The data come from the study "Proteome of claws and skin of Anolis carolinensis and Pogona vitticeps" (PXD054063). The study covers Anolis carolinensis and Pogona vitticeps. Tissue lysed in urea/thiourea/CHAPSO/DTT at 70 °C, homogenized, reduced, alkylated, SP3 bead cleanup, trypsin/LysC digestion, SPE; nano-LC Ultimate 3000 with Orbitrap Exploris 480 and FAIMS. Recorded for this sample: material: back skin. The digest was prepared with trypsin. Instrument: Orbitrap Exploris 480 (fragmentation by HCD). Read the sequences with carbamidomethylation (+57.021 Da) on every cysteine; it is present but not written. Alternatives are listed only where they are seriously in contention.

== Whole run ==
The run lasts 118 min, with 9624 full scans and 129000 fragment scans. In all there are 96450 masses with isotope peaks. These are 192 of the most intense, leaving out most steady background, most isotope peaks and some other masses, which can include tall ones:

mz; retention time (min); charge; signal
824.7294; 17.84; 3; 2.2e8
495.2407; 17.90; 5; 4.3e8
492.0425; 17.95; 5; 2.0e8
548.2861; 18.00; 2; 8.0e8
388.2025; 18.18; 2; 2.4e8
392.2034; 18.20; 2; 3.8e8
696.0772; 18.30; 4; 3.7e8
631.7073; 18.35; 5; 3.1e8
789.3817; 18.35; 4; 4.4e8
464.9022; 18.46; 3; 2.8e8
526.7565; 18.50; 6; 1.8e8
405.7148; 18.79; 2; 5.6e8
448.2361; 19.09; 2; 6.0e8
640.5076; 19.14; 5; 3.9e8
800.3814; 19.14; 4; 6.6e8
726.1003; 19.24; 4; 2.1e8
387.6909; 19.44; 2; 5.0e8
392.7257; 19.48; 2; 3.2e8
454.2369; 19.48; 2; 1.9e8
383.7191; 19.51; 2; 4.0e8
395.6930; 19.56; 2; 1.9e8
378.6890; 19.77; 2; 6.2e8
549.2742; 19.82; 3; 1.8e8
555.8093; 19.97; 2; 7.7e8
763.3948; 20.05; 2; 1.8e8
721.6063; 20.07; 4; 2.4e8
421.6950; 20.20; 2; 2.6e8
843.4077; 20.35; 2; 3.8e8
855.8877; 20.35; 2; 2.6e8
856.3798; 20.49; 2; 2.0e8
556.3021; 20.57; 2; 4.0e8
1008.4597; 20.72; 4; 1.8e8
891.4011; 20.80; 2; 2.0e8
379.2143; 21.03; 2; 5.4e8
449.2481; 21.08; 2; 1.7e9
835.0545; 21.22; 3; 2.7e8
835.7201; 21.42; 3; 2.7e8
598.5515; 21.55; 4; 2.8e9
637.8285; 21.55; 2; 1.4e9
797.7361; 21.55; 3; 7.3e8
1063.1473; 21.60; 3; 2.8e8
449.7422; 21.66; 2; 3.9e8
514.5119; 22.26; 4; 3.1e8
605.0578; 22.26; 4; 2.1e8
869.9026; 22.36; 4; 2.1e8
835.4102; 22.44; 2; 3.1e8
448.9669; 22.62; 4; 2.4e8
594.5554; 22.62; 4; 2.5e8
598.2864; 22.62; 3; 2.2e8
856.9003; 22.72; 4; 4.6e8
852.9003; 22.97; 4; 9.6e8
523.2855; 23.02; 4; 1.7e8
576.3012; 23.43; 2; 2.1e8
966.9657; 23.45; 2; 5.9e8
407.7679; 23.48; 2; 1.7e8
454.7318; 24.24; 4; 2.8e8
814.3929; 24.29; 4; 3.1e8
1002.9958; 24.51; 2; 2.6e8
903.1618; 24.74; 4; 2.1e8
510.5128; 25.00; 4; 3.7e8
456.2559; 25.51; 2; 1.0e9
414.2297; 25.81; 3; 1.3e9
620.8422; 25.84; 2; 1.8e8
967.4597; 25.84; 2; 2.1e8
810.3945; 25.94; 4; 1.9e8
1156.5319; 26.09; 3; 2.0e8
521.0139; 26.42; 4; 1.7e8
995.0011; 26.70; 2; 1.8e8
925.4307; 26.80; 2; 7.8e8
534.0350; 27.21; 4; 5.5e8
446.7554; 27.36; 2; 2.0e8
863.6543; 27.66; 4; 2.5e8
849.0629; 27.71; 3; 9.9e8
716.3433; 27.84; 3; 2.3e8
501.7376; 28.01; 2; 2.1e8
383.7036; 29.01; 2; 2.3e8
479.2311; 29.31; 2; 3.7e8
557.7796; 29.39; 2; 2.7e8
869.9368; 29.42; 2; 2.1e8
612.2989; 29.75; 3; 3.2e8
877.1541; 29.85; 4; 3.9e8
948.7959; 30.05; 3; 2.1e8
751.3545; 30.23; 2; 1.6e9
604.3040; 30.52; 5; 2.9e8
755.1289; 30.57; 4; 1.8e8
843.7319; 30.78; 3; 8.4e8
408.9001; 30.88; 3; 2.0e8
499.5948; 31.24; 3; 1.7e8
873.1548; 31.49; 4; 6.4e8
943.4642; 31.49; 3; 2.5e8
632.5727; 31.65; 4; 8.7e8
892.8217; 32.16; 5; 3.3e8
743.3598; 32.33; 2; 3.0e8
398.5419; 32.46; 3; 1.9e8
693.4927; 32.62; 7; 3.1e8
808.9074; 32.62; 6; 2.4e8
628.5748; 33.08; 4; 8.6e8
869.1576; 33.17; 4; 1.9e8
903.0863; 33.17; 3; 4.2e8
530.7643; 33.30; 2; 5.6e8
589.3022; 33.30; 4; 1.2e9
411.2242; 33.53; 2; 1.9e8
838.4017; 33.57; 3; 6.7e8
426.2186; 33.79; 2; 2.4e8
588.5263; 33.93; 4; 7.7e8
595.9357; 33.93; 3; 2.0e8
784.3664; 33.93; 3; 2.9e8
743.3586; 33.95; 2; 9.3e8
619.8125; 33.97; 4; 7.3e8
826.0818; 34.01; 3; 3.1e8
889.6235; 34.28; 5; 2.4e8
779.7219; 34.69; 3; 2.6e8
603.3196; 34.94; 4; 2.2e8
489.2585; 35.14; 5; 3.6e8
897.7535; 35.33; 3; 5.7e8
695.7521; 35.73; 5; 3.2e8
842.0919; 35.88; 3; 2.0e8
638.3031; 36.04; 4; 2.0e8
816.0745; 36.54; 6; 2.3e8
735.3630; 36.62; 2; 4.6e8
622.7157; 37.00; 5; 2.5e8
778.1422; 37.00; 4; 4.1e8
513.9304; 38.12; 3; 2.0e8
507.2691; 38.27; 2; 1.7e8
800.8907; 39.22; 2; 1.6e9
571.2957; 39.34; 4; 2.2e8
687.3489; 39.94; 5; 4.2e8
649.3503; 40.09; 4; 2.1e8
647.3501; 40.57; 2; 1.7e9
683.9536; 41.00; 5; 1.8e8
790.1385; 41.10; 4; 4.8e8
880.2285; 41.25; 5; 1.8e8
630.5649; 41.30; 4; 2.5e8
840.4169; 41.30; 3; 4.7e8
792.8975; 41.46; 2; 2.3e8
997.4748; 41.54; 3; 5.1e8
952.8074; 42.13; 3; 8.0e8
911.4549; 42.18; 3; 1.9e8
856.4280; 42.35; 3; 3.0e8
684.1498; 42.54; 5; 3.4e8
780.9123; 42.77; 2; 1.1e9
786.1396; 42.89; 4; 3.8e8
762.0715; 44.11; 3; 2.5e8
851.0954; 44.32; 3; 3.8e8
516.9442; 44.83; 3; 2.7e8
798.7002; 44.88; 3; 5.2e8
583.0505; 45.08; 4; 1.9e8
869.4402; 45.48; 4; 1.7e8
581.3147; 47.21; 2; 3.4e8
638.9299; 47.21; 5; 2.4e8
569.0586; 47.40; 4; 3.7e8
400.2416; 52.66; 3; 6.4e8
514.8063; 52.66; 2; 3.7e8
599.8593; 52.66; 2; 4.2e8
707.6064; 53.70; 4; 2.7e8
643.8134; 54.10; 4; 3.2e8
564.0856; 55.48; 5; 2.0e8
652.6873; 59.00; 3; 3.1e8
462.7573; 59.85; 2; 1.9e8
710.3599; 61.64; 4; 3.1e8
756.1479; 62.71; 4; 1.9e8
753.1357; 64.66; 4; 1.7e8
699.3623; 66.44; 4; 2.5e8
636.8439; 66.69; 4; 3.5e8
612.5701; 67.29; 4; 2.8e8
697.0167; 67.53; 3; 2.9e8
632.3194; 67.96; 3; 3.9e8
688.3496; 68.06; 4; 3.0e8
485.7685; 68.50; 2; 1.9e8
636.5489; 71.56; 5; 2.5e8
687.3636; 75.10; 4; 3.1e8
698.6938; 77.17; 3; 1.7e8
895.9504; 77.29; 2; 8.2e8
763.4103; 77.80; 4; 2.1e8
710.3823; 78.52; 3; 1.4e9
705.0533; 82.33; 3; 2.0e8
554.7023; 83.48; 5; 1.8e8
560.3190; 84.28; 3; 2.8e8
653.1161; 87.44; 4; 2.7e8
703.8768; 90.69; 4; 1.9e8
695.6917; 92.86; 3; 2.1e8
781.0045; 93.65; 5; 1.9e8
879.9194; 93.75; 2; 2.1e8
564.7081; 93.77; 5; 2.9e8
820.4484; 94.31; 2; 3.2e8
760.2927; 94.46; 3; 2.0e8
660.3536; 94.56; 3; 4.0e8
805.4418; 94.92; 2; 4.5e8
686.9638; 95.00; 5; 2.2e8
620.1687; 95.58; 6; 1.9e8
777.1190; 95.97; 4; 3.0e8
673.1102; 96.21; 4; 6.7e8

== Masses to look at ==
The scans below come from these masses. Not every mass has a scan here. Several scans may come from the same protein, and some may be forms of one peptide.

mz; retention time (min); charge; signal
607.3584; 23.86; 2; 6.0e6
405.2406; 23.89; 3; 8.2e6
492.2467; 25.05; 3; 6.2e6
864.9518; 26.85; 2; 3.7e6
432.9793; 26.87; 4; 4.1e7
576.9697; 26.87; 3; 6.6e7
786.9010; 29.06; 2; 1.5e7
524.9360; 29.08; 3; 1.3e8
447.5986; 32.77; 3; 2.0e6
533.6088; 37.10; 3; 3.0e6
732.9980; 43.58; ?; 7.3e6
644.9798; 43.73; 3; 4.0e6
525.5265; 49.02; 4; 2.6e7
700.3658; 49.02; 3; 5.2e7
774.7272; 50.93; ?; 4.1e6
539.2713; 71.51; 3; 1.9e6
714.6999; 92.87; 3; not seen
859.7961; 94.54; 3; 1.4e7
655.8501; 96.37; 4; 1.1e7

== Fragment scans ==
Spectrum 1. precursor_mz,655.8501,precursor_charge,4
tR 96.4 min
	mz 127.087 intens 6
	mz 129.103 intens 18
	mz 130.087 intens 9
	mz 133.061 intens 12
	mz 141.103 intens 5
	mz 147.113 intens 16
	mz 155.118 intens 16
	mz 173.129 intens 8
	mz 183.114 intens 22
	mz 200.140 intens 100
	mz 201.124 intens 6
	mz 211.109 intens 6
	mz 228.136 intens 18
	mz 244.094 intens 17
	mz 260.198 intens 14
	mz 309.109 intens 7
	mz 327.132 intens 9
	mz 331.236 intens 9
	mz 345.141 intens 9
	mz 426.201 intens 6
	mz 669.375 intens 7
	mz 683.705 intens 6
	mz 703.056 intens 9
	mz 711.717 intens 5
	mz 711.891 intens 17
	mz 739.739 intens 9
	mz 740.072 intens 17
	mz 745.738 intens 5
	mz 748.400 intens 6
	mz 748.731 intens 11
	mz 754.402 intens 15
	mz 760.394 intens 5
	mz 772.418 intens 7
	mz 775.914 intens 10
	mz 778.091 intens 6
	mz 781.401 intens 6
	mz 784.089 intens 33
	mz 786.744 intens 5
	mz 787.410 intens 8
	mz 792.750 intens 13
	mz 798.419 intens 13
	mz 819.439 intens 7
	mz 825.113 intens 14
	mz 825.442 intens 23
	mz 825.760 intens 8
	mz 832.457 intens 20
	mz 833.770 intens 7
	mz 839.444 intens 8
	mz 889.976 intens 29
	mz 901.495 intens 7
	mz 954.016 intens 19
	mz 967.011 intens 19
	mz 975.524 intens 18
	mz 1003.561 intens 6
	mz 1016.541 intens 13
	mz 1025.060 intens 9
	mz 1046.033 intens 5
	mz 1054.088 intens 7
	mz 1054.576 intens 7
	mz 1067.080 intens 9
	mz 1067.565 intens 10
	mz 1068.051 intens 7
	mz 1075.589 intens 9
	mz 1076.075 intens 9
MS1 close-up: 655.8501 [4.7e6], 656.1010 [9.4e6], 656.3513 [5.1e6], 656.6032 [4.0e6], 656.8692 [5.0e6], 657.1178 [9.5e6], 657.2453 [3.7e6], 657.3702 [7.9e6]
Candidate: no reliable match

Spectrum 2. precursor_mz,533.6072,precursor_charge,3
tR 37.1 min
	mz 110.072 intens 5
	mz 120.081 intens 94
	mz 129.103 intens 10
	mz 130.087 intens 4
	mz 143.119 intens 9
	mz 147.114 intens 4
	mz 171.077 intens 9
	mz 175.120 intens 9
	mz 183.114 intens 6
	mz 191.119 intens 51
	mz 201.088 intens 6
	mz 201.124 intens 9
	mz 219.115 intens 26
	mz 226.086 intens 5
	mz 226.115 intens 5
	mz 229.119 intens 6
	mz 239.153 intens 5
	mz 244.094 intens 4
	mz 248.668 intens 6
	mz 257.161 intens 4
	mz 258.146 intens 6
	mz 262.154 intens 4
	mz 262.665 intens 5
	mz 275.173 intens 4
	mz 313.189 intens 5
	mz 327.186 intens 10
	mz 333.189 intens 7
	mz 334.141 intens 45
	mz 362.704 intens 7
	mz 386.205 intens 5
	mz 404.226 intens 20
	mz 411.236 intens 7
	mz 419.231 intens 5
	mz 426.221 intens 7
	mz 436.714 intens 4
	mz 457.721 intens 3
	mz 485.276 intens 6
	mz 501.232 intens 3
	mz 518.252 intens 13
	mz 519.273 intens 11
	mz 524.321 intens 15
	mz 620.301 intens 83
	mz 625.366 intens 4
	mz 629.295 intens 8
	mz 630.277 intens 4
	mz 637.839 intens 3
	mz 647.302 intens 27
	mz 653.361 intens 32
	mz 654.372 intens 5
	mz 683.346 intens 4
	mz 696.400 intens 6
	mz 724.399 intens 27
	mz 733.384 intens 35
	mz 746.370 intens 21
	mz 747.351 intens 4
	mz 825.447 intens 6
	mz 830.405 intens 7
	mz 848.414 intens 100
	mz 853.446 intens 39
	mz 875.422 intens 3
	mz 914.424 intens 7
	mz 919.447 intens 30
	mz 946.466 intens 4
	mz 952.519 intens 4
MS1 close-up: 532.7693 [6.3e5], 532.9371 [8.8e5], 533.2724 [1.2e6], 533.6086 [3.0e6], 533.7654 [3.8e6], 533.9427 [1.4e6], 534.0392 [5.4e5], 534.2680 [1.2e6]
Candidate: [+26.0157]-VRELEAEVENEQK (prob. 0.50) / another sequence or form (prob. 0.50)
From: Myosin-4-like (LOC110075058, A0ABM5FMB9), if the peptide is right
Assignments:
y1-H2O: 129.103
y1-NH3: 130.087
y1: 147.114
y2-H2O: 257.161
y2-NH3: 258.146
b4^2+: 262.665
y2: 275.173
b5^2+: 327.186
b6^2+: 362.704
y3-H2O: 386.205
b3: 411.236
y4-NH3: 501.232
y4: 518.252
b4: 524.321
a5: 625.366
y5-H2O: 629.295
y5-NH3: 630.277
y5: 647.302
b5: 653.361
b6: 724.399
y6: 746.370
a7: 825.447
b7: 853.446
y7: 875.422
y8: 946.466
b8: 952.519

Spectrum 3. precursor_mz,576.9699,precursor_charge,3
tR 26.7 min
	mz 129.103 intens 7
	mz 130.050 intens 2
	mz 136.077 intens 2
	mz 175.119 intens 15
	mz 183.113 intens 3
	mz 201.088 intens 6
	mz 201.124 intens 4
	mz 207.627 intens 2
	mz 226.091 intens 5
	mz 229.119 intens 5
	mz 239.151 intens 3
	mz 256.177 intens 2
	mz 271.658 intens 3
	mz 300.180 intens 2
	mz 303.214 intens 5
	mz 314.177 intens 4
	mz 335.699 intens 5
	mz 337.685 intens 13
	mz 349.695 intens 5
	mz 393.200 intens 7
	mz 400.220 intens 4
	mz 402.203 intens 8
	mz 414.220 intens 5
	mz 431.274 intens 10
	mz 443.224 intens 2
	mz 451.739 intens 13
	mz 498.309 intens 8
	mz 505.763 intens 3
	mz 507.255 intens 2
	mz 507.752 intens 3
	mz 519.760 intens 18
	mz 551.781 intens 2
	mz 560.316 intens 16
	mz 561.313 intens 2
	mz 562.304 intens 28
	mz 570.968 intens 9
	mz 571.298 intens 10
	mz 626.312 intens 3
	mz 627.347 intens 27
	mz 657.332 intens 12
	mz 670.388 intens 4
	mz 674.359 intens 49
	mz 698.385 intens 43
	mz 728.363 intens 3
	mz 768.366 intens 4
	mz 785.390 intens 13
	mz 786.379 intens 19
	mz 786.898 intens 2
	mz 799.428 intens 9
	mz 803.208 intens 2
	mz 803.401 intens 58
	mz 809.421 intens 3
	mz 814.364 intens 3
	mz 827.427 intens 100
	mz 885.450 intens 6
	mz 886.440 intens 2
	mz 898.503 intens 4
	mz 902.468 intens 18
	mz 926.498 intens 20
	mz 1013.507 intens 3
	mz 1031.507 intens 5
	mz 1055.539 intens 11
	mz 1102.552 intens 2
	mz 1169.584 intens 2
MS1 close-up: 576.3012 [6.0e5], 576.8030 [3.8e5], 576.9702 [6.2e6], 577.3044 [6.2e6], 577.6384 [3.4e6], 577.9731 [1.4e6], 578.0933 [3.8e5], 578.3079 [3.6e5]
Candidate: VRELEAEVENEQKR (prob. 0.98)
From: Myosin-4-like (LOC110075058, A0ABM5FMB9)
Assignments:
y1: 175.119
int. EA: 201.088
int. EV-CO: 201.124
y3-NH3^2+: 207.627
int. EV: 229.119
b2-NH3: 239.151
b2: 256.177
y4-H2O^2+: 271.658
y2: 303.214
b5^2+: 314.177
y5^2+: 337.685
b6^2+: 349.695
y6-H2O^2+: 393.200
y6^2+: 402.203
b7^2+: 414.220
y3: 431.274
y7-NH3^2+: 443.224
y7^2+: 451.739
b4: 498.309
y8-H2O^2+: 507.255
y8-NH3^2+: 507.752
b9-NH3^2+: 519.760
y9^2+: 551.781
y4: 560.316
precursor-H2O^3+: 570.968
precursor-NH3^3+: 571.298
b5: 627.347
y5-NH3: 657.332
a6: 670.388
y5: 674.359
b6: 698.385
y12-H2O^2+: 728.363
y6-H2O: 785.390
y6-NH3: 786.379
a7: 799.428
y6: 803.401
b7-H2O: 809.421
b7: 827.427
y7-NH3: 885.450
a8: 898.503
y7: 902.468
b8: 926.498
y8-H2O: 1013.507
y8: 1031.507
b9: 1055.539
y9: 1102.552
b10: 1169.584

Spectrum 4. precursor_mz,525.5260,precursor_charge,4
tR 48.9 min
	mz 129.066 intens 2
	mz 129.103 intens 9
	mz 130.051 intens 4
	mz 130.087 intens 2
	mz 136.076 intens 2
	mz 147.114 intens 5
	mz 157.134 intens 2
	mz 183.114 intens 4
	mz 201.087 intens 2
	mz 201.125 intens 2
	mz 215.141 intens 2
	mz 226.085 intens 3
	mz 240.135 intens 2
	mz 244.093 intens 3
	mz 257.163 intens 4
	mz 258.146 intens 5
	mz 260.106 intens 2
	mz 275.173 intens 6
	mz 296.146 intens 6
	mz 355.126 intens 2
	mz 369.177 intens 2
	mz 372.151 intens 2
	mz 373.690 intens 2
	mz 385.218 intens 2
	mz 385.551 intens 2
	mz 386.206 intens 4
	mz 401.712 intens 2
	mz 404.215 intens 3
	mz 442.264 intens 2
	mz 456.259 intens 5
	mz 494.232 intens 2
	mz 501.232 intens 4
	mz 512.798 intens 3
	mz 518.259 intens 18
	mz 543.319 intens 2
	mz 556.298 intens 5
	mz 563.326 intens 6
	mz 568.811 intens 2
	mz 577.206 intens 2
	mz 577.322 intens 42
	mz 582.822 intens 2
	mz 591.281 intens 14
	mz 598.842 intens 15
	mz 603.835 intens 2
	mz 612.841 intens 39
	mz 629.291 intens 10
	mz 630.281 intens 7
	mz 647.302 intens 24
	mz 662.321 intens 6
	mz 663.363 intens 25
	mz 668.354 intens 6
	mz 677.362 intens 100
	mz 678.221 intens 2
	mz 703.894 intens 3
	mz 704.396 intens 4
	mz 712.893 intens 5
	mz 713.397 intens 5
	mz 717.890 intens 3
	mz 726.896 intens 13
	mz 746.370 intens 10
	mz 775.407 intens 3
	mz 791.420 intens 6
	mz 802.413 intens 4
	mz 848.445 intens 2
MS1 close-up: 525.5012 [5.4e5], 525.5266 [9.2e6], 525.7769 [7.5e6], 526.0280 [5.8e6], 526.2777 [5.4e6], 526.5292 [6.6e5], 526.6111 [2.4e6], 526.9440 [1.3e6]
Candidate: LEQRVRELEAEVENEQK (prob. 0.99)
From: Myosin-4-like (LOC110075058, A0ABM5FMB9)
Assignments:
y1-H2O: 129.103
y1-NH3: 130.087
y1: 147.114
int. EA: 201.087
a2: 215.141
int. EN-H2O: 226.085
int. EN: 244.093
y2-H2O: 257.163
y2-NH3: 258.146
y2: 275.173
int. NEQ: 372.151
y6^2+: 373.690
b9^3+: 385.218
b9^3+ isotope: 385.551
y3-H2O: 386.206
y3: 404.215
b7^2+: 456.259
y4-NH3: 501.232
b8^2+: 512.798
y4: 518.259
b9-NH3^2+: 568.811
b9^2+: 577.322
b10-H2O^2+: 603.835
b10^2+: 612.841
y5-H2O: 629.291
y5-NH3: 630.281
y5: 647.302
b11-H2O^2+: 668.354
b11^2+: 677.362
b12-H2O^2+: 717.890
b12^2+: 726.896
y6: 746.370
b13^2+: 791.420
b14^2+: 848.445

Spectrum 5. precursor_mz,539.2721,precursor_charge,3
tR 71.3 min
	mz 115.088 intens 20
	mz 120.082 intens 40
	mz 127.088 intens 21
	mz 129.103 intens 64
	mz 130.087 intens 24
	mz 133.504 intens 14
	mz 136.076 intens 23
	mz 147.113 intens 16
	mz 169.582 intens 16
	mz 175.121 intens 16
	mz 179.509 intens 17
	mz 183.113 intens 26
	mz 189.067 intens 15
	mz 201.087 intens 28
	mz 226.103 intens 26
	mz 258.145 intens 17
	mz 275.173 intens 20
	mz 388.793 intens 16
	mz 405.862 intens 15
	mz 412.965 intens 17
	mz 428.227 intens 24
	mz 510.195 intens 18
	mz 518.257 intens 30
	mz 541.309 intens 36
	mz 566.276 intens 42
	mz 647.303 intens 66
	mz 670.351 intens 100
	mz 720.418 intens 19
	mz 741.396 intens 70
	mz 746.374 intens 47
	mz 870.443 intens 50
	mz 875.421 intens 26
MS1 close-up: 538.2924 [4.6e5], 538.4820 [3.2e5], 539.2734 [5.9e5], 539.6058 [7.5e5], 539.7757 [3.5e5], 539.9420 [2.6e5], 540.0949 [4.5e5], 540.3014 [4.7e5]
Relative to scan 4, this peptide measures about 483.28 Da lighter. The peaks in common include scan 4's y1, y2, y4, y5 and y6.
Candidate: [+43.0058]-VRELEAEVENEQK (prob. 0.85) / another sequence or form (prob. 0.15)
From: Myosin-4-like (LOC110075058, A0ABM5FMB9)
Assignments:
a1: 115.088
y1-H2O: 129.103
y1-NH3: 130.087
y1: 147.113
int. EA: 201.087
y2-NH3: 258.145
y2: 275.173
b3: 428.227
y4: 518.257
b4: 541.309
y5: 647.303
b5: 670.351
b6: 741.396
y6: 746.374
b7: 870.443
y7: 875.421

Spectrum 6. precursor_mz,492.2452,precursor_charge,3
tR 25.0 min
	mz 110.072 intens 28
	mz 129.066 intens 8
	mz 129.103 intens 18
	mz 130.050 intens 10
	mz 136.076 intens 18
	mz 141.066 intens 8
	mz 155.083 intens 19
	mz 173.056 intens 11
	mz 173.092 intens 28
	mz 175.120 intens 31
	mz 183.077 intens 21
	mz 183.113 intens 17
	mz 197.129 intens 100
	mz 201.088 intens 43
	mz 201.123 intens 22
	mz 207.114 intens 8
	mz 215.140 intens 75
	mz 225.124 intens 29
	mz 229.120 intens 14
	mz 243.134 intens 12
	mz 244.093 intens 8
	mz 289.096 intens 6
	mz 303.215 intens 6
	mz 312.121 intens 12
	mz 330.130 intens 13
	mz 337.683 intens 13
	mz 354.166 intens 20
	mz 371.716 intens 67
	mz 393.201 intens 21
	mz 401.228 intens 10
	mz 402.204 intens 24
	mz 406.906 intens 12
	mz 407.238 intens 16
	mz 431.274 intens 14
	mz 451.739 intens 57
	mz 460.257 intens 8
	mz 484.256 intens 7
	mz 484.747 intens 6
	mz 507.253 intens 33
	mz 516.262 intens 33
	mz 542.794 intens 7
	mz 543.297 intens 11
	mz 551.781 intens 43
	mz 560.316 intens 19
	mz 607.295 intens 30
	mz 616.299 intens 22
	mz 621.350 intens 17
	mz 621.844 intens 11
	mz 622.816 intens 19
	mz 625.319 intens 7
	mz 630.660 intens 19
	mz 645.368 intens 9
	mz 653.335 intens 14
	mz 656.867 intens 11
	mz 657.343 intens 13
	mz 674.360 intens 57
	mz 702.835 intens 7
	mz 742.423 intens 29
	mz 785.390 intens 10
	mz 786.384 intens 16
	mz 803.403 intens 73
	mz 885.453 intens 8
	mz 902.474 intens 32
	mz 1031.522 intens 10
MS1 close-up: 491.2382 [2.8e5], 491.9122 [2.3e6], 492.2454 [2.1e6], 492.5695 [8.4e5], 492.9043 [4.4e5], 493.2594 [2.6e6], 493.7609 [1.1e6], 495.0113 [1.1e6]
Candidate: ELEAEVENEQKR isolated at M+1 (prob. 0.99)
From: Myosin-4-like (LOC110075058, A0ABM5FMB9)
Assignments:
int. EA-CO: 173.092
y1: 175.120
int. EA-H2O: 183.077
int. EA: 201.088
int. EV-CO: 201.123
a2: 215.140
b2-H2O: 225.124
int. EV: 229.120
b2: 243.134
int. EN: 244.093
y2: 303.215
int. EAE-H2O: 312.121
int. EAE: 330.130
y5^2+: 337.683
b3-H2O: 354.166
y6-H2O^2+: 393.201
y6^2+: 402.204
y3: 431.274
y7^2+: 451.739
y8-H2O^2+: 507.253
y8^2+: 516.262
y9^2+: 551.781
y4: 560.316
y10-H2O^2+: 607.295
y10^2+: 616.299
y5: 674.360
y6-H2O: 785.390
y6-NH3: 786.384
y6: 803.403
y7-NH3: 885.453
y7: 902.474
y8: 1031.522

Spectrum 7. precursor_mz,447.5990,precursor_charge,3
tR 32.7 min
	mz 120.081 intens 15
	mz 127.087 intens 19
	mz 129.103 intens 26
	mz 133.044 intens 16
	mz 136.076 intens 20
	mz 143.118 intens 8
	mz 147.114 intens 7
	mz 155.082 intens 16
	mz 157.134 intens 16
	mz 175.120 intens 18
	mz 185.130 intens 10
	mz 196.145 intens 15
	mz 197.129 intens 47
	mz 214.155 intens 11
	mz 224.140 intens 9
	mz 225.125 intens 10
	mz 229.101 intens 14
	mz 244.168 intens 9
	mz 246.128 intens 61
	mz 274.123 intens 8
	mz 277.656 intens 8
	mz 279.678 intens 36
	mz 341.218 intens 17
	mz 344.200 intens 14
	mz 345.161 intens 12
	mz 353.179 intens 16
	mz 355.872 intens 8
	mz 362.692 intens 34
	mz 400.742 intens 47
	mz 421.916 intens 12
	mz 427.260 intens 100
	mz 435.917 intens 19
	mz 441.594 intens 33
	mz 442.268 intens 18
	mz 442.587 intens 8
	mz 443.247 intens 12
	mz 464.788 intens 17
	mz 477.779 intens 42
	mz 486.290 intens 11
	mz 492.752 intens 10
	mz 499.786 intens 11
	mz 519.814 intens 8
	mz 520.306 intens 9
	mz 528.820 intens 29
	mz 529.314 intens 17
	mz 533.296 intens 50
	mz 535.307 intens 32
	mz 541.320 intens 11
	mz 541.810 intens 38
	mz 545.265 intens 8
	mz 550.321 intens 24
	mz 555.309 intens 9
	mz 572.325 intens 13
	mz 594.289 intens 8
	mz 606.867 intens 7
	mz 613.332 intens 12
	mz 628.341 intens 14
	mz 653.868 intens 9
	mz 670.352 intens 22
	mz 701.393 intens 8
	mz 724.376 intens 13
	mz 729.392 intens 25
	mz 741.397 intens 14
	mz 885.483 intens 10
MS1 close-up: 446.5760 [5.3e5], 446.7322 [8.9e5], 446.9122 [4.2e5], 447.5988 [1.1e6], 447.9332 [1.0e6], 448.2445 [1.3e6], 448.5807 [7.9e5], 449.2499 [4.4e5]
Candidate: QLQK[+43.0058]LEQRVR (prob. 0.90)
From: Myosin-4-like (LOC110075058, A0ABM5FMB9)
Assignments:
y1: 175.120
a2: 214.155
b2-H2O: 224.140
b2-NH3: 225.125
y4^2+: 279.678
y5^2+: 344.200
b3-NH3: 353.179
y6^2+: 400.742
precursor-H2O^3+: 441.594
y7-NH3^2+: 477.779
y7^2+: 486.290
y8-NH3^2+: 541.810
y8^2+: 550.321
y9^2+: 606.867

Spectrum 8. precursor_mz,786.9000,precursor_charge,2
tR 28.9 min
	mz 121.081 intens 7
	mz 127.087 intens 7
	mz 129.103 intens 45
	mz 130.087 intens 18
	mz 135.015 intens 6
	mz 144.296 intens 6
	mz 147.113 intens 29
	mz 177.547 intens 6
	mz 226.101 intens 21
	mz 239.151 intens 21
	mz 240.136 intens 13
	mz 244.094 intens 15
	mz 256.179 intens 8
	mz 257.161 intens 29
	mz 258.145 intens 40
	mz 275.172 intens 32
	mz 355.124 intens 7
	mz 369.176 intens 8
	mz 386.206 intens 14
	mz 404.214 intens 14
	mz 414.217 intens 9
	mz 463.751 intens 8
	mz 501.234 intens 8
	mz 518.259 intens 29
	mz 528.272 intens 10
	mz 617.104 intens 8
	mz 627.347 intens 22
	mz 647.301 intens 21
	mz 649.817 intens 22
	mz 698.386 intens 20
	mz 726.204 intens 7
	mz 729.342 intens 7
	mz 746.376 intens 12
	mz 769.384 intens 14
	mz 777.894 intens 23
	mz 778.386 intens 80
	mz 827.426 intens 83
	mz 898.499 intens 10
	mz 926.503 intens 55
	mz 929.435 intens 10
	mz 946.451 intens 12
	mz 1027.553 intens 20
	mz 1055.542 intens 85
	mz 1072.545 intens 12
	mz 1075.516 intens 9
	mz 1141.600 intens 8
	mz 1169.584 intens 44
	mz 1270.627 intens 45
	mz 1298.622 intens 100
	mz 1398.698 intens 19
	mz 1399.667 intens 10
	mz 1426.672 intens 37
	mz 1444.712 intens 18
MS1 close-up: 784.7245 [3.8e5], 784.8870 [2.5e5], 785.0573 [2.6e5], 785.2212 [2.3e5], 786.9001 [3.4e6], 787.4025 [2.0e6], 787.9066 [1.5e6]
Compared with scan 5, this peptide measures about 43.01 Da lighter. The peaks in common include scan 5's y1, y2, y4, y5 and y6. Moved by the same mass: that scan's b5 to 627.347, b6 to 698.386, b7 to 827.426.
Candidate: VRELEAEVENEQK (prob. 0.99)
From: Myosin-4-like (LOC110075058, A0ABM5FMB9)
Assignments:
y1-H2O: 129.103
y1-NH3: 130.087
y1: 147.113
b2-NH3: 239.151
int. EN: 244.094
b2: 256.179
y2-H2O: 257.161
y2-NH3: 258.145
y2: 275.172
y3-H2O: 386.206
y3: 404.214
b7^2+: 414.217
b8^2+: 463.751
y4-NH3: 501.234
y4: 518.259
b9^2+: 528.272
b5: 627.347
y5: 647.301
b11^2+: 649.817
b6: 698.386
y6-NH3: 729.342
y6: 746.376
precursor-H2O^2+: 777.894
precursor-NH3^2+: 778.386
b7: 827.426
a8: 898.499
b8: 926.503
y8: 946.451
b9: 1055.542
b10: 1169.584
a11: 1270.627
b11: 1298.622
a12: 1398.698
b12: 1426.672

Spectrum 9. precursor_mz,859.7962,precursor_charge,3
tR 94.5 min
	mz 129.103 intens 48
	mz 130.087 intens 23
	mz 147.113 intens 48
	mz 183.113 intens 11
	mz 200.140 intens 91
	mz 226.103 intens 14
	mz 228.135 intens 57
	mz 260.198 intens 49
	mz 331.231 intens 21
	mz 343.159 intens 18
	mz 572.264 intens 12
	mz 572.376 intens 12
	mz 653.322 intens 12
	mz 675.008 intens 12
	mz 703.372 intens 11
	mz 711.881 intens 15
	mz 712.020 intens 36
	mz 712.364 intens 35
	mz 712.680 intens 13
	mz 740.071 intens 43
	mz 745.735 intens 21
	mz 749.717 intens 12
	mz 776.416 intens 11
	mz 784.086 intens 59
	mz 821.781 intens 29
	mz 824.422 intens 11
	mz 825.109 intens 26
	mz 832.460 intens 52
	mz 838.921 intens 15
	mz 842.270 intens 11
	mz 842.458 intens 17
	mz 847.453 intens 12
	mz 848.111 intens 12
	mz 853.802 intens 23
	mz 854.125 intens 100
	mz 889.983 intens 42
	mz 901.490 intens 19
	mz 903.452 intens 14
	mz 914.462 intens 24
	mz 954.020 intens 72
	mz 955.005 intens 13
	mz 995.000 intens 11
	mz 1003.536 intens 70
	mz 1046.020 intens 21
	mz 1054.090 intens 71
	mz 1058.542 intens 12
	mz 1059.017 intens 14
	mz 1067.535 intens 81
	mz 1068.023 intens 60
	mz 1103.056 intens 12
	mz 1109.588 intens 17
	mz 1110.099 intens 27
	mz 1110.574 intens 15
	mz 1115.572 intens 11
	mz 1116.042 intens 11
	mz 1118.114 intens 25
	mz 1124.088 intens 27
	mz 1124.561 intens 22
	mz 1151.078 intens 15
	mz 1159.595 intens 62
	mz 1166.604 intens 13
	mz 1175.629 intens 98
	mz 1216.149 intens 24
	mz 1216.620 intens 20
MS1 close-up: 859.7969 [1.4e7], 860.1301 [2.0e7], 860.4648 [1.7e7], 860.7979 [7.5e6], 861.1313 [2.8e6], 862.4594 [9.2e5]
Candidate: NLDQTVKDLQHRLDEAEQLALK (prob. 0.99)
From: Myosin-4-like (LOC110075058, A0ABM5FMB9)
Assignments:
y1-H2O: 129.103
y1-NH3: 130.087
y1: 147.113
a2: 200.140
b2: 228.135
y2: 260.198
y3: 331.231
b3: 343.159
b5: 572.264
y5: 572.376
b6-H2O: 653.322
y12-NH3^2+: 703.372
y12^2+: 711.881
y20^3+: 784.086
y21^3+: 821.781
y14^2+: 832.460
precursor-H2O^3+: 853.802
precursor-NH3^3+: 854.125
y15^2+: 889.983
y8: 901.490
b15^2+: 903.452
b8: 914.462
y16^2+: 954.020
b17-NH3^2+: 995.000
y17^2+: 1003.536
y18^2+: 1054.090
b18-H2O^2+: 1058.542
b18-NH3^2+: 1059.017
b18^2+: 1067.535
y19-NH3^2+: 1109.588
y19-NH3^2+ isotope: 1110.099
b19-NH3^2+: 1115.572
y19^2+: 1118.114
b19^2+: 1124.088
b20-NH3^2+: 1151.078
b20^2+: 1159.595
y20-H2O^2+: 1166.604
y20^2+: 1175.629
b21^2+: 1216.149

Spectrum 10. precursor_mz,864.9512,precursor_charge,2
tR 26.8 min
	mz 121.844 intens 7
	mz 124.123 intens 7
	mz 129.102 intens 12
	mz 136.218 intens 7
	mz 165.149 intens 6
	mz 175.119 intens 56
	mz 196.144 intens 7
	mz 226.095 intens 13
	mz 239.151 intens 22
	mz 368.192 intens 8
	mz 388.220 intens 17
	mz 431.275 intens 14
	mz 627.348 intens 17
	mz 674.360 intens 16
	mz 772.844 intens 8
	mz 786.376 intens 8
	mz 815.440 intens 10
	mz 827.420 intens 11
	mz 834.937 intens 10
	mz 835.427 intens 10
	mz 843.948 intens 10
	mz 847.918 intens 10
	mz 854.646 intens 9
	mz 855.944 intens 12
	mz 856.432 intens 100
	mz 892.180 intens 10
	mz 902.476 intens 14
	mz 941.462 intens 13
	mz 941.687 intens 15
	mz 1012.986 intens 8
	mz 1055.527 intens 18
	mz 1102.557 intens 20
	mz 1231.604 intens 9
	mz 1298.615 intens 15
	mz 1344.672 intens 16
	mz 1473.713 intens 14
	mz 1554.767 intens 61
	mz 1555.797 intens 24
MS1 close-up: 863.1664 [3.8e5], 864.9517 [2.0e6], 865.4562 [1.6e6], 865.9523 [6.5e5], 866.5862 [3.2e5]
The same neutral mass as scan 3, at another charge and at about the same time. Shared peaks include scan 3's b5, b7, b9, y1, y3, y5, y7 and y9.
Candidate: VRELEAEVENEQKR (prob. 0.99)
From: Myosin-4-like (LOC110075058, A0ABM5FMB9)
Assignments:
y1: 175.119
b2-NH3: 239.151
b3-NH3: 368.192
y3: 431.275
b5: 627.348
y5: 674.360
y6-NH3: 786.376
b7: 827.420
precursor-H2O^2+: 855.944
precursor-NH3^2+: 856.432
y7: 902.476
b9: 1055.527
y9: 1102.557
y10: 1231.604
b11: 1298.615
y11: 1344.672
y12: 1473.713
b13: 1554.767

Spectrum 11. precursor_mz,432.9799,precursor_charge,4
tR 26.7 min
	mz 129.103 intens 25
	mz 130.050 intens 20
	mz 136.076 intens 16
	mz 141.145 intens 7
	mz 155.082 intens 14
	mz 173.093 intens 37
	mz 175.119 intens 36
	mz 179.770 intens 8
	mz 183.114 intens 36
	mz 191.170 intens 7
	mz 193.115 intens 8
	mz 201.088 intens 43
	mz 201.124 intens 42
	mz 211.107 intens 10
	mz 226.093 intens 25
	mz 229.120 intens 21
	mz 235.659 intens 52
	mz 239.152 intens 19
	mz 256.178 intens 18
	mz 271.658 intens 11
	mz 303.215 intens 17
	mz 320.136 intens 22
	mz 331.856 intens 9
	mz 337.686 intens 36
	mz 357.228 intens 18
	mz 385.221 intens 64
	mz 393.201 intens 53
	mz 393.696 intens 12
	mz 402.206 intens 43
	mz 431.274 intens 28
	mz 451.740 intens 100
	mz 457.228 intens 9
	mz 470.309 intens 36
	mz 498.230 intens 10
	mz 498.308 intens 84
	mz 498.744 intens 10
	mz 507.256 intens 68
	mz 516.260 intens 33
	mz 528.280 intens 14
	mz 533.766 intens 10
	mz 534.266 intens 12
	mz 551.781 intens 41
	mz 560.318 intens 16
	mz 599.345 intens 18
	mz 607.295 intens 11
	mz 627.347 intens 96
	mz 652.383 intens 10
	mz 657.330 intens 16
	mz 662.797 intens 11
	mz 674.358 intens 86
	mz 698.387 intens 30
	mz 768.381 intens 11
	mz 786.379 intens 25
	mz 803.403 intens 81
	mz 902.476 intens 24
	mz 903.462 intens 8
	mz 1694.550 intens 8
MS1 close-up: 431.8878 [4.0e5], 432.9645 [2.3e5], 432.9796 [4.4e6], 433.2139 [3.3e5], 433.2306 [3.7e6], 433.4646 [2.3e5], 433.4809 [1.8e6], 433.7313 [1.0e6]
Same neutral mass as scan 3, at another charge and at about the same time. Shared peaks include that scan's y4, y5, y5^2+, y6, y6^2+, y7, y7^2+ and y9^2+.
Candidate: VRELEAEVENEQKR (prob. 0.99)
From: Myosin-4-like (LOC110075058, A0ABM5FMB9)
Assignments:
int. EA-CO: 173.093
y1: 175.119
b3^2+: 193.115
int. EA: 201.088
int. EV-CO: 201.124
int. EV-H2O: 211.107
int. EV: 229.120
b2-NH3: 239.152
b2: 256.178
y4-H2O^2+: 271.658
y2: 303.215
y5^2+: 337.686
a3: 357.228
b3: 385.221
y6-H2O^2+: 393.201
y6-NH3^2+: 393.696
y6^2+: 402.206
y3: 431.274
y7^2+: 451.740
a4: 470.309
b4: 498.308
y8-H2O^2+: 507.256
y8^2+: 516.260
b9^2+: 528.280
y9^2+: 551.781
y4: 560.318
y10-H2O^2+: 607.295
b5: 627.347
y5-NH3: 657.330
y5: 674.358
b6: 698.387
y6-NH3: 786.379
y6: 803.403
y7: 902.476

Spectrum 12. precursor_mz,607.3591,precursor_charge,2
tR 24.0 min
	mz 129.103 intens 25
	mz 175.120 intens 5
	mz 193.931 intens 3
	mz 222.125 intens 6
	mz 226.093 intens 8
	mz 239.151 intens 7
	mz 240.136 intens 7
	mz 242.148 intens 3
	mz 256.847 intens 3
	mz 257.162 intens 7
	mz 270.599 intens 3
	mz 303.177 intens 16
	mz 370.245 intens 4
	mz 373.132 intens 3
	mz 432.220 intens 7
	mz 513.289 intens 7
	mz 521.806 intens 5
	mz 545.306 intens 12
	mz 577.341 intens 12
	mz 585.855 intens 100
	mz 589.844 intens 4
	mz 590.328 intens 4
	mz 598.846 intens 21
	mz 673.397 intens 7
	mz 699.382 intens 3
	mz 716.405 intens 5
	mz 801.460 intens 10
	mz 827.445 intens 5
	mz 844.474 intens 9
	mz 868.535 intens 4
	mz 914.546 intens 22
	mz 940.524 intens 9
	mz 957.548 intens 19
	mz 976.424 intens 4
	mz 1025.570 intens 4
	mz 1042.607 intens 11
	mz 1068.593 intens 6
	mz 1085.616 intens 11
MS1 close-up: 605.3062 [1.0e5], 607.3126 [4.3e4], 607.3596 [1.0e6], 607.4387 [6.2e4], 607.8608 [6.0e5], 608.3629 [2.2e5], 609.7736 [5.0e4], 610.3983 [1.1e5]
Candidate: KQLQK[+43.0058]LEQR (prob. 0.90)
From: Myosin-4-like (LOC110075058, A0ABM5FMB9)
Assignments:
y1: 175.120
b2-H2O: 239.151
b2-NH3: 240.136
b2: 257.162
y2: 303.177
b3: 370.245
y3: 432.220
y4: 545.306
precursor-NH3^2+: 598.846
y5-NH3: 699.382
y5: 716.405
y6-NH3: 827.445
y6: 844.474
y7-NH3: 940.524
y7: 957.548
y8-NH3: 1068.593
y8: 1085.616

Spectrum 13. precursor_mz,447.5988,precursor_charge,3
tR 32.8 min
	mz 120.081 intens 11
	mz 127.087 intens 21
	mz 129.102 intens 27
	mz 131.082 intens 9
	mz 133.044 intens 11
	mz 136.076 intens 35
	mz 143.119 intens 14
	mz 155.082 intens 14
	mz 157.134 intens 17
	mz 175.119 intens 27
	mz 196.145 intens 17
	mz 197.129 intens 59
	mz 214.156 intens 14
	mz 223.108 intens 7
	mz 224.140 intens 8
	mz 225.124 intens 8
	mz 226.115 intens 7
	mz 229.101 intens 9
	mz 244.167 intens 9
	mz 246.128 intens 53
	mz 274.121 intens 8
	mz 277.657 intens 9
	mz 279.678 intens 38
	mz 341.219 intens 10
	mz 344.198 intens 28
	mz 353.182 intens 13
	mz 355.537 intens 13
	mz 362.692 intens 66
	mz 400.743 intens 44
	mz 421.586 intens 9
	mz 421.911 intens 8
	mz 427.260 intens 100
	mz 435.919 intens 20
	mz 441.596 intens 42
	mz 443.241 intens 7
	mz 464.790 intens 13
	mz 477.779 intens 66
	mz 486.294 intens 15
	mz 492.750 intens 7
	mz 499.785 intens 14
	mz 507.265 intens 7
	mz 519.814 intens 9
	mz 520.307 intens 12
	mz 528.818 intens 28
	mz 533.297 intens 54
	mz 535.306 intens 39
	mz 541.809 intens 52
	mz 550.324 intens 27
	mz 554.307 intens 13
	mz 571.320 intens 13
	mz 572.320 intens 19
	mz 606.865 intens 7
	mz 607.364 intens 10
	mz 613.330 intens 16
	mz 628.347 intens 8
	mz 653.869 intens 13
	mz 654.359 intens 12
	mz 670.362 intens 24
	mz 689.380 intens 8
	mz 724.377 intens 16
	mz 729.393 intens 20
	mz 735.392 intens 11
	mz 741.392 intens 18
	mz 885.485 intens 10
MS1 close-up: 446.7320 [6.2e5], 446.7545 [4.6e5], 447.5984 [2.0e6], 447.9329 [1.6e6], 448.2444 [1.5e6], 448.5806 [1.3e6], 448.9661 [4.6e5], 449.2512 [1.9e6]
The same precursor as scan 7 and at about the same time. Shared peaks include scan 7's y1, y4^2+, y5^2+, y6^2+, y7^2+, y8^2+ and y9^2+.
Candidate: QLQK[+43.0058]LEQRVR (prob. 0.90)
From: Myosin-4-like (LOC110075058, A0ABM5FMB9)
Assignments:
y1: 175.119
a2: 214.156
b2-H2O: 224.140
b2-NH3: 225.124
y4^2+: 279.678
y5^2+: 344.198
b3-NH3: 353.182
y6^2+: 400.743
precursor-H2O^3+: 441.596
y7-NH3^2+: 477.779
y7^2+: 486.294
y8-NH3^2+: 541.809
y8^2+: 550.324
y9^2+: 606.865
y9^2+ isotope: 607.364
y5-NH3: 670.362

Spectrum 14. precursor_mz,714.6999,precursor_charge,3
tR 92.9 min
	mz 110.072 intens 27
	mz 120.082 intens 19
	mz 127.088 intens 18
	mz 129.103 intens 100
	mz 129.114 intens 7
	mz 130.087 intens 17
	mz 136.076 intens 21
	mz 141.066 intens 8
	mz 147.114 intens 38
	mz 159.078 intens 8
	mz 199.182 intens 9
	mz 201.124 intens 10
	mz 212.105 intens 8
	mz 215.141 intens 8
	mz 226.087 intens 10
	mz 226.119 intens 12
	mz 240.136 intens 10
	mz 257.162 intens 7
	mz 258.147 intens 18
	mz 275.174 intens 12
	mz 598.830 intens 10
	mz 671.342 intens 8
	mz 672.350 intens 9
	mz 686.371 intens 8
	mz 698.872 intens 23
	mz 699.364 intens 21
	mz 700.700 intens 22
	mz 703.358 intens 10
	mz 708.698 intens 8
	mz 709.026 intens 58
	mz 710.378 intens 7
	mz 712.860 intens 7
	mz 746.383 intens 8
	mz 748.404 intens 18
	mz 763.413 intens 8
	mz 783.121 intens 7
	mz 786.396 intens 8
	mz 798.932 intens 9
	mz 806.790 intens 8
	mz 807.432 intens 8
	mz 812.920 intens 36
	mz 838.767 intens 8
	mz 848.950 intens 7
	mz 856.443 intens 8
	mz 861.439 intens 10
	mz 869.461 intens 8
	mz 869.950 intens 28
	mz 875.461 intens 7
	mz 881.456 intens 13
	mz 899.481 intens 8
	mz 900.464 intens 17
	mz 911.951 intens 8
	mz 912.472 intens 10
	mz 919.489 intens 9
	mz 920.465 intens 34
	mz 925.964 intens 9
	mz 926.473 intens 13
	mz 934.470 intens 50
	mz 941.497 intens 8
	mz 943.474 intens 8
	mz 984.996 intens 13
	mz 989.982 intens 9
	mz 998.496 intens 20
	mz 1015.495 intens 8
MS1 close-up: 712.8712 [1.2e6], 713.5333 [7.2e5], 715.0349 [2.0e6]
Candidate: [+43.0058]-LEQRVRELEAEVENEQK (prob. 0.30) / another sequence or form (prob. 0.70)
From: Myosin-4-like (LOC110075058, A0ABM5FMB9), if the peptide is right
Assignments:
a1: 129.103
imm(R): 129.114
y1-NH3: 130.087
y1: 147.114
y2-H2O: 257.162
a2: 258.147
y2: 275.174
b9^2+: 598.830
b11^2+: 698.872
precursor-H2O^3+: 708.698
precursor-NH3^3+: 709.026
y6: 746.383
b12^2+: 748.404
b13^2+: 812.920
y14-NH3^2+: 856.443
b14-NH3^2+: 861.439
b14^2+: 869.950
y15-NH3^2+: 920.465
b15-NH3^2+: 925.964
b15-NH3^2+ isotope: 926.473
b15^2+: 934.470
y16-NH3^2+: 984.996
b16-NH3^2+: 989.982
b16^2+: 998.496

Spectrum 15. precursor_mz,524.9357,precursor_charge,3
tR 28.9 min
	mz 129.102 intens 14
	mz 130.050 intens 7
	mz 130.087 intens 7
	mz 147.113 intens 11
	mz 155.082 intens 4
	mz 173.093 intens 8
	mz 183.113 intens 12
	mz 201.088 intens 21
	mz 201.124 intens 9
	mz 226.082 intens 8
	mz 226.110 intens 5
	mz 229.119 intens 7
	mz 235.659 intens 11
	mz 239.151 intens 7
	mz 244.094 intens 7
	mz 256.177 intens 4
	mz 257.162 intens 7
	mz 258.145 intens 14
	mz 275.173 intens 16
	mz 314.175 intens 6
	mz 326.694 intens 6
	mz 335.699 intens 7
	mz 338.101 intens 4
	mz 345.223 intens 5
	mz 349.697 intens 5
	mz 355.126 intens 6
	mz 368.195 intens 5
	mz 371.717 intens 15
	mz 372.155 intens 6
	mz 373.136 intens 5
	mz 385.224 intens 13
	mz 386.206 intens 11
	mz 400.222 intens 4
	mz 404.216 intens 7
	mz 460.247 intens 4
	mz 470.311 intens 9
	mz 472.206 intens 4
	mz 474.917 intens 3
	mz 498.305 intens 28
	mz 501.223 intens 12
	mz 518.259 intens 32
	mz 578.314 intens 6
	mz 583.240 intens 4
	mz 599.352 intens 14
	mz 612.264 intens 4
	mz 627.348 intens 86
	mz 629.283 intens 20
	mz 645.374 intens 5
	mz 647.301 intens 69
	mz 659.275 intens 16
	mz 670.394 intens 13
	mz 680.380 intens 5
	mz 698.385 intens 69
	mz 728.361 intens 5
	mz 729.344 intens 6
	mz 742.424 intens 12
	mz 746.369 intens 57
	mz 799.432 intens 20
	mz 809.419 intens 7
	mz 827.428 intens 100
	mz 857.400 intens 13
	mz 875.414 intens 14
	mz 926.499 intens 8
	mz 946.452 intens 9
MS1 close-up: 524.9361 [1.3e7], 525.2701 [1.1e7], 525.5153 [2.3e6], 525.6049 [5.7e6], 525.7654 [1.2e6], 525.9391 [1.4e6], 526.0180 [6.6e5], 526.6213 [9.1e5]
Same neutral mass as scan 8, at another charge and at about the same time. The peaks in common include that scan's b8, y1, y2, y3, y4, y5, y6 and y8.
Candidate: VRELEAEVENEQK (prob. 0.99)
From: Myosin-4-like (LOC110075058, A0ABM5FMB9)
Assignments:
y1-H2O: 129.102
y1-NH3: 130.087
y1: 147.113
int. EA-CO: 173.093
int. EA: 201.088
int. EV-CO: 201.124
int. EN-H2O: 226.082
int. EV: 229.119
b2-NH3: 239.151
int. EN: 244.094
b2: 256.177
y2-H2O: 257.162
y2-NH3: 258.145
y2: 275.173
b5^2+: 314.175
b6^2+: 349.697
int. ENE-H2O: 355.126
b3-NH3: 368.195
int. NEQ: 372.155
int. ENE: 373.136
b3: 385.224
y3-H2O: 386.206
y3: 404.216
a4: 470.311
int. EVEN: 472.206
b4: 498.305
y4: 518.259
a5: 599.352
b5: 627.348
y5: 647.301
a6: 670.394
b6-H2O: 680.380
b6: 698.385
y6-H2O: 728.361
y6-NH3: 729.344
y6: 746.369
a7: 799.432
b7-H2O: 809.419
b7: 827.428
y7-H2O: 857.400
y7: 875.414
b8: 926.499
y8: 946.452

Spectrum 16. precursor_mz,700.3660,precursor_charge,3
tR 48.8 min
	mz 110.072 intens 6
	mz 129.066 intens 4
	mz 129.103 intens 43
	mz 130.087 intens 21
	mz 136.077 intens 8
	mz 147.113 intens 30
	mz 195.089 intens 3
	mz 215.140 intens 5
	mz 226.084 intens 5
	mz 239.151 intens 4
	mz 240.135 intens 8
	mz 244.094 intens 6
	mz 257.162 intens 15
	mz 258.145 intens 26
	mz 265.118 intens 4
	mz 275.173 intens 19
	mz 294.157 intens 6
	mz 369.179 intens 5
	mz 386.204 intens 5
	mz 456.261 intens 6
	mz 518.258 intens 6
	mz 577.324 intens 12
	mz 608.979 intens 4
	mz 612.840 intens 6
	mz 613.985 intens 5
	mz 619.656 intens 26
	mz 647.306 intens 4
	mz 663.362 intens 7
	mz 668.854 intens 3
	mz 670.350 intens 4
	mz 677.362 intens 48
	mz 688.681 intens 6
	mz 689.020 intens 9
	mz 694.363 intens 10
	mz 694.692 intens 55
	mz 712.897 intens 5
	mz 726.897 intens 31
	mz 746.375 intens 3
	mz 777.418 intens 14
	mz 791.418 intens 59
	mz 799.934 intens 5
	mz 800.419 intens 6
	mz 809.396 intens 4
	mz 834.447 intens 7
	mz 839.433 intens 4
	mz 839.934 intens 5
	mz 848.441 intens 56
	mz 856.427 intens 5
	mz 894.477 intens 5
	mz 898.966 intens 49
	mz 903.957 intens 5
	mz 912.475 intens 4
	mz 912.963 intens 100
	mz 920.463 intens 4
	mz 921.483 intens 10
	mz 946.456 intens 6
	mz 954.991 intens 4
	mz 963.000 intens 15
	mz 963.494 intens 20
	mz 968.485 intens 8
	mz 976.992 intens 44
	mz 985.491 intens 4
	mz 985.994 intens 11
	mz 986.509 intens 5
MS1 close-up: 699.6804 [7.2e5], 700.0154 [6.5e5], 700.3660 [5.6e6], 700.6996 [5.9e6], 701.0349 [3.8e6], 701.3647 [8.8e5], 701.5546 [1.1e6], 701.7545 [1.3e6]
Same neutral mass as scan 4, in a different charge state and at about the same time. Shared peaks include scan 4's b12^2+, b13^2+, b14^2+, y1, y2, y4, y5 and y6.
Candidate: LEQRVRELEAEVENEQK (prob. 0.99)
From: Myosin-4-like (LOC110075058, A0ABM5FMB9)
Assignments:
y1-H2O: 129.103
y1-NH3: 130.087
y1: 147.113
a2: 215.140
int. EN-H2O: 226.084
int. EN: 244.094
y2-H2O: 257.162
y2-NH3: 258.145
y2: 275.173
y3-H2O: 386.204
b7^2+: 456.261
y4: 518.258
b9^2+: 577.324
b10^2+: 612.840
y15^3+: 619.656
y5: 647.306
b11-NH3^2+: 668.854
b11^2+: 677.362
precursor-H2O^3+: 694.363
precursor-NH3^3+: 694.692
b12^2+: 726.897
y6: 746.375
b13^2+: 791.418
b14-H2O^2+: 839.433
b14-NH3^2+: 839.934
b14^2+: 848.441
b7-NH3: 894.477
b15-H2O^2+: 903.957
b15^2+: 912.963
y15-NH3^2+: 920.463
y8: 946.456
b16-NH3^2+: 968.485
b16^2+: 976.992

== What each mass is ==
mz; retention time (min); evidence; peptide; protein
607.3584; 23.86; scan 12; KQLQK[+43.0058]LEQR; Myosin-4-like (A0ABM5FMB9)
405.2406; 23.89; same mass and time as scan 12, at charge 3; KQLQK[+43.0058]LEQR; Myosin-4-like (A0ABM5FMB9)
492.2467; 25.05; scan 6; ELEAEVENEQKR isolated at M+1; Myosin-4-like (A0ABM5FMB9)
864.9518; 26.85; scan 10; VRELEAEVENEQKR; Myosin-4-like (A0ABM5FMB9)
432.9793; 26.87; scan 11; VRELEAEVENEQKR; Myosin-4-like (A0ABM5FMB9)
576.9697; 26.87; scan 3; VRELEAEVENEQKR; Myosin-4-like (A0ABM5FMB9)
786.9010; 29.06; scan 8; VRELEAEVENEQK; Myosin-4-like (A0ABM5FMB9)
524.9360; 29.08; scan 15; VRELEAEVENEQK; Myosin-4-like (A0ABM5FMB9)
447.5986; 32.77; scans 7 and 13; QLQK[+43.0058]LEQRVR; Myosin-4-like (A0ABM5FMB9)
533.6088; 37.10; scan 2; [+26.0157]-VRELEAEVENEQK (uncertain); Myosin-4-like (A0ABM5FMB9), if the peptide is right
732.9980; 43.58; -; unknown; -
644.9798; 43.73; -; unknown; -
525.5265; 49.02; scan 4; LEQRVRELEAEVENEQK; Myosin-4-like (A0ABM5FMB9)
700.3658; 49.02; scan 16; LEQRVRELEAEVENEQK; Myosin-4-like (A0ABM5FMB9)
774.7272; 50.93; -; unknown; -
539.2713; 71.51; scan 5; [+43.0058]-VRELEAEVENEQK; Myosin-4-like (A0ABM5FMB9)
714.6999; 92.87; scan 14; [+43.0058]-LEQRVRELEAEVENEQK (only a guess); Myosin-4-like (A0ABM5FMB9), if the peptide is right
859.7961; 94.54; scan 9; NLDQTVKDLQHRLDEAEQLALK; Myosin-4-like (A0ABM5FMB9)
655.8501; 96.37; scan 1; unknown; -

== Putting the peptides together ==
- Scans 3, 4, 5, 6, 7, 8, 9, 10, 11, 12, 13, 15 and 16: 7 peptides of Myosin-4-like (LOC110075058, A0ABM5FMB9). These scans cover residues 1786-1807 and 1811-1833 of its 1936 residues. Scans 2 and 14 may belong here too.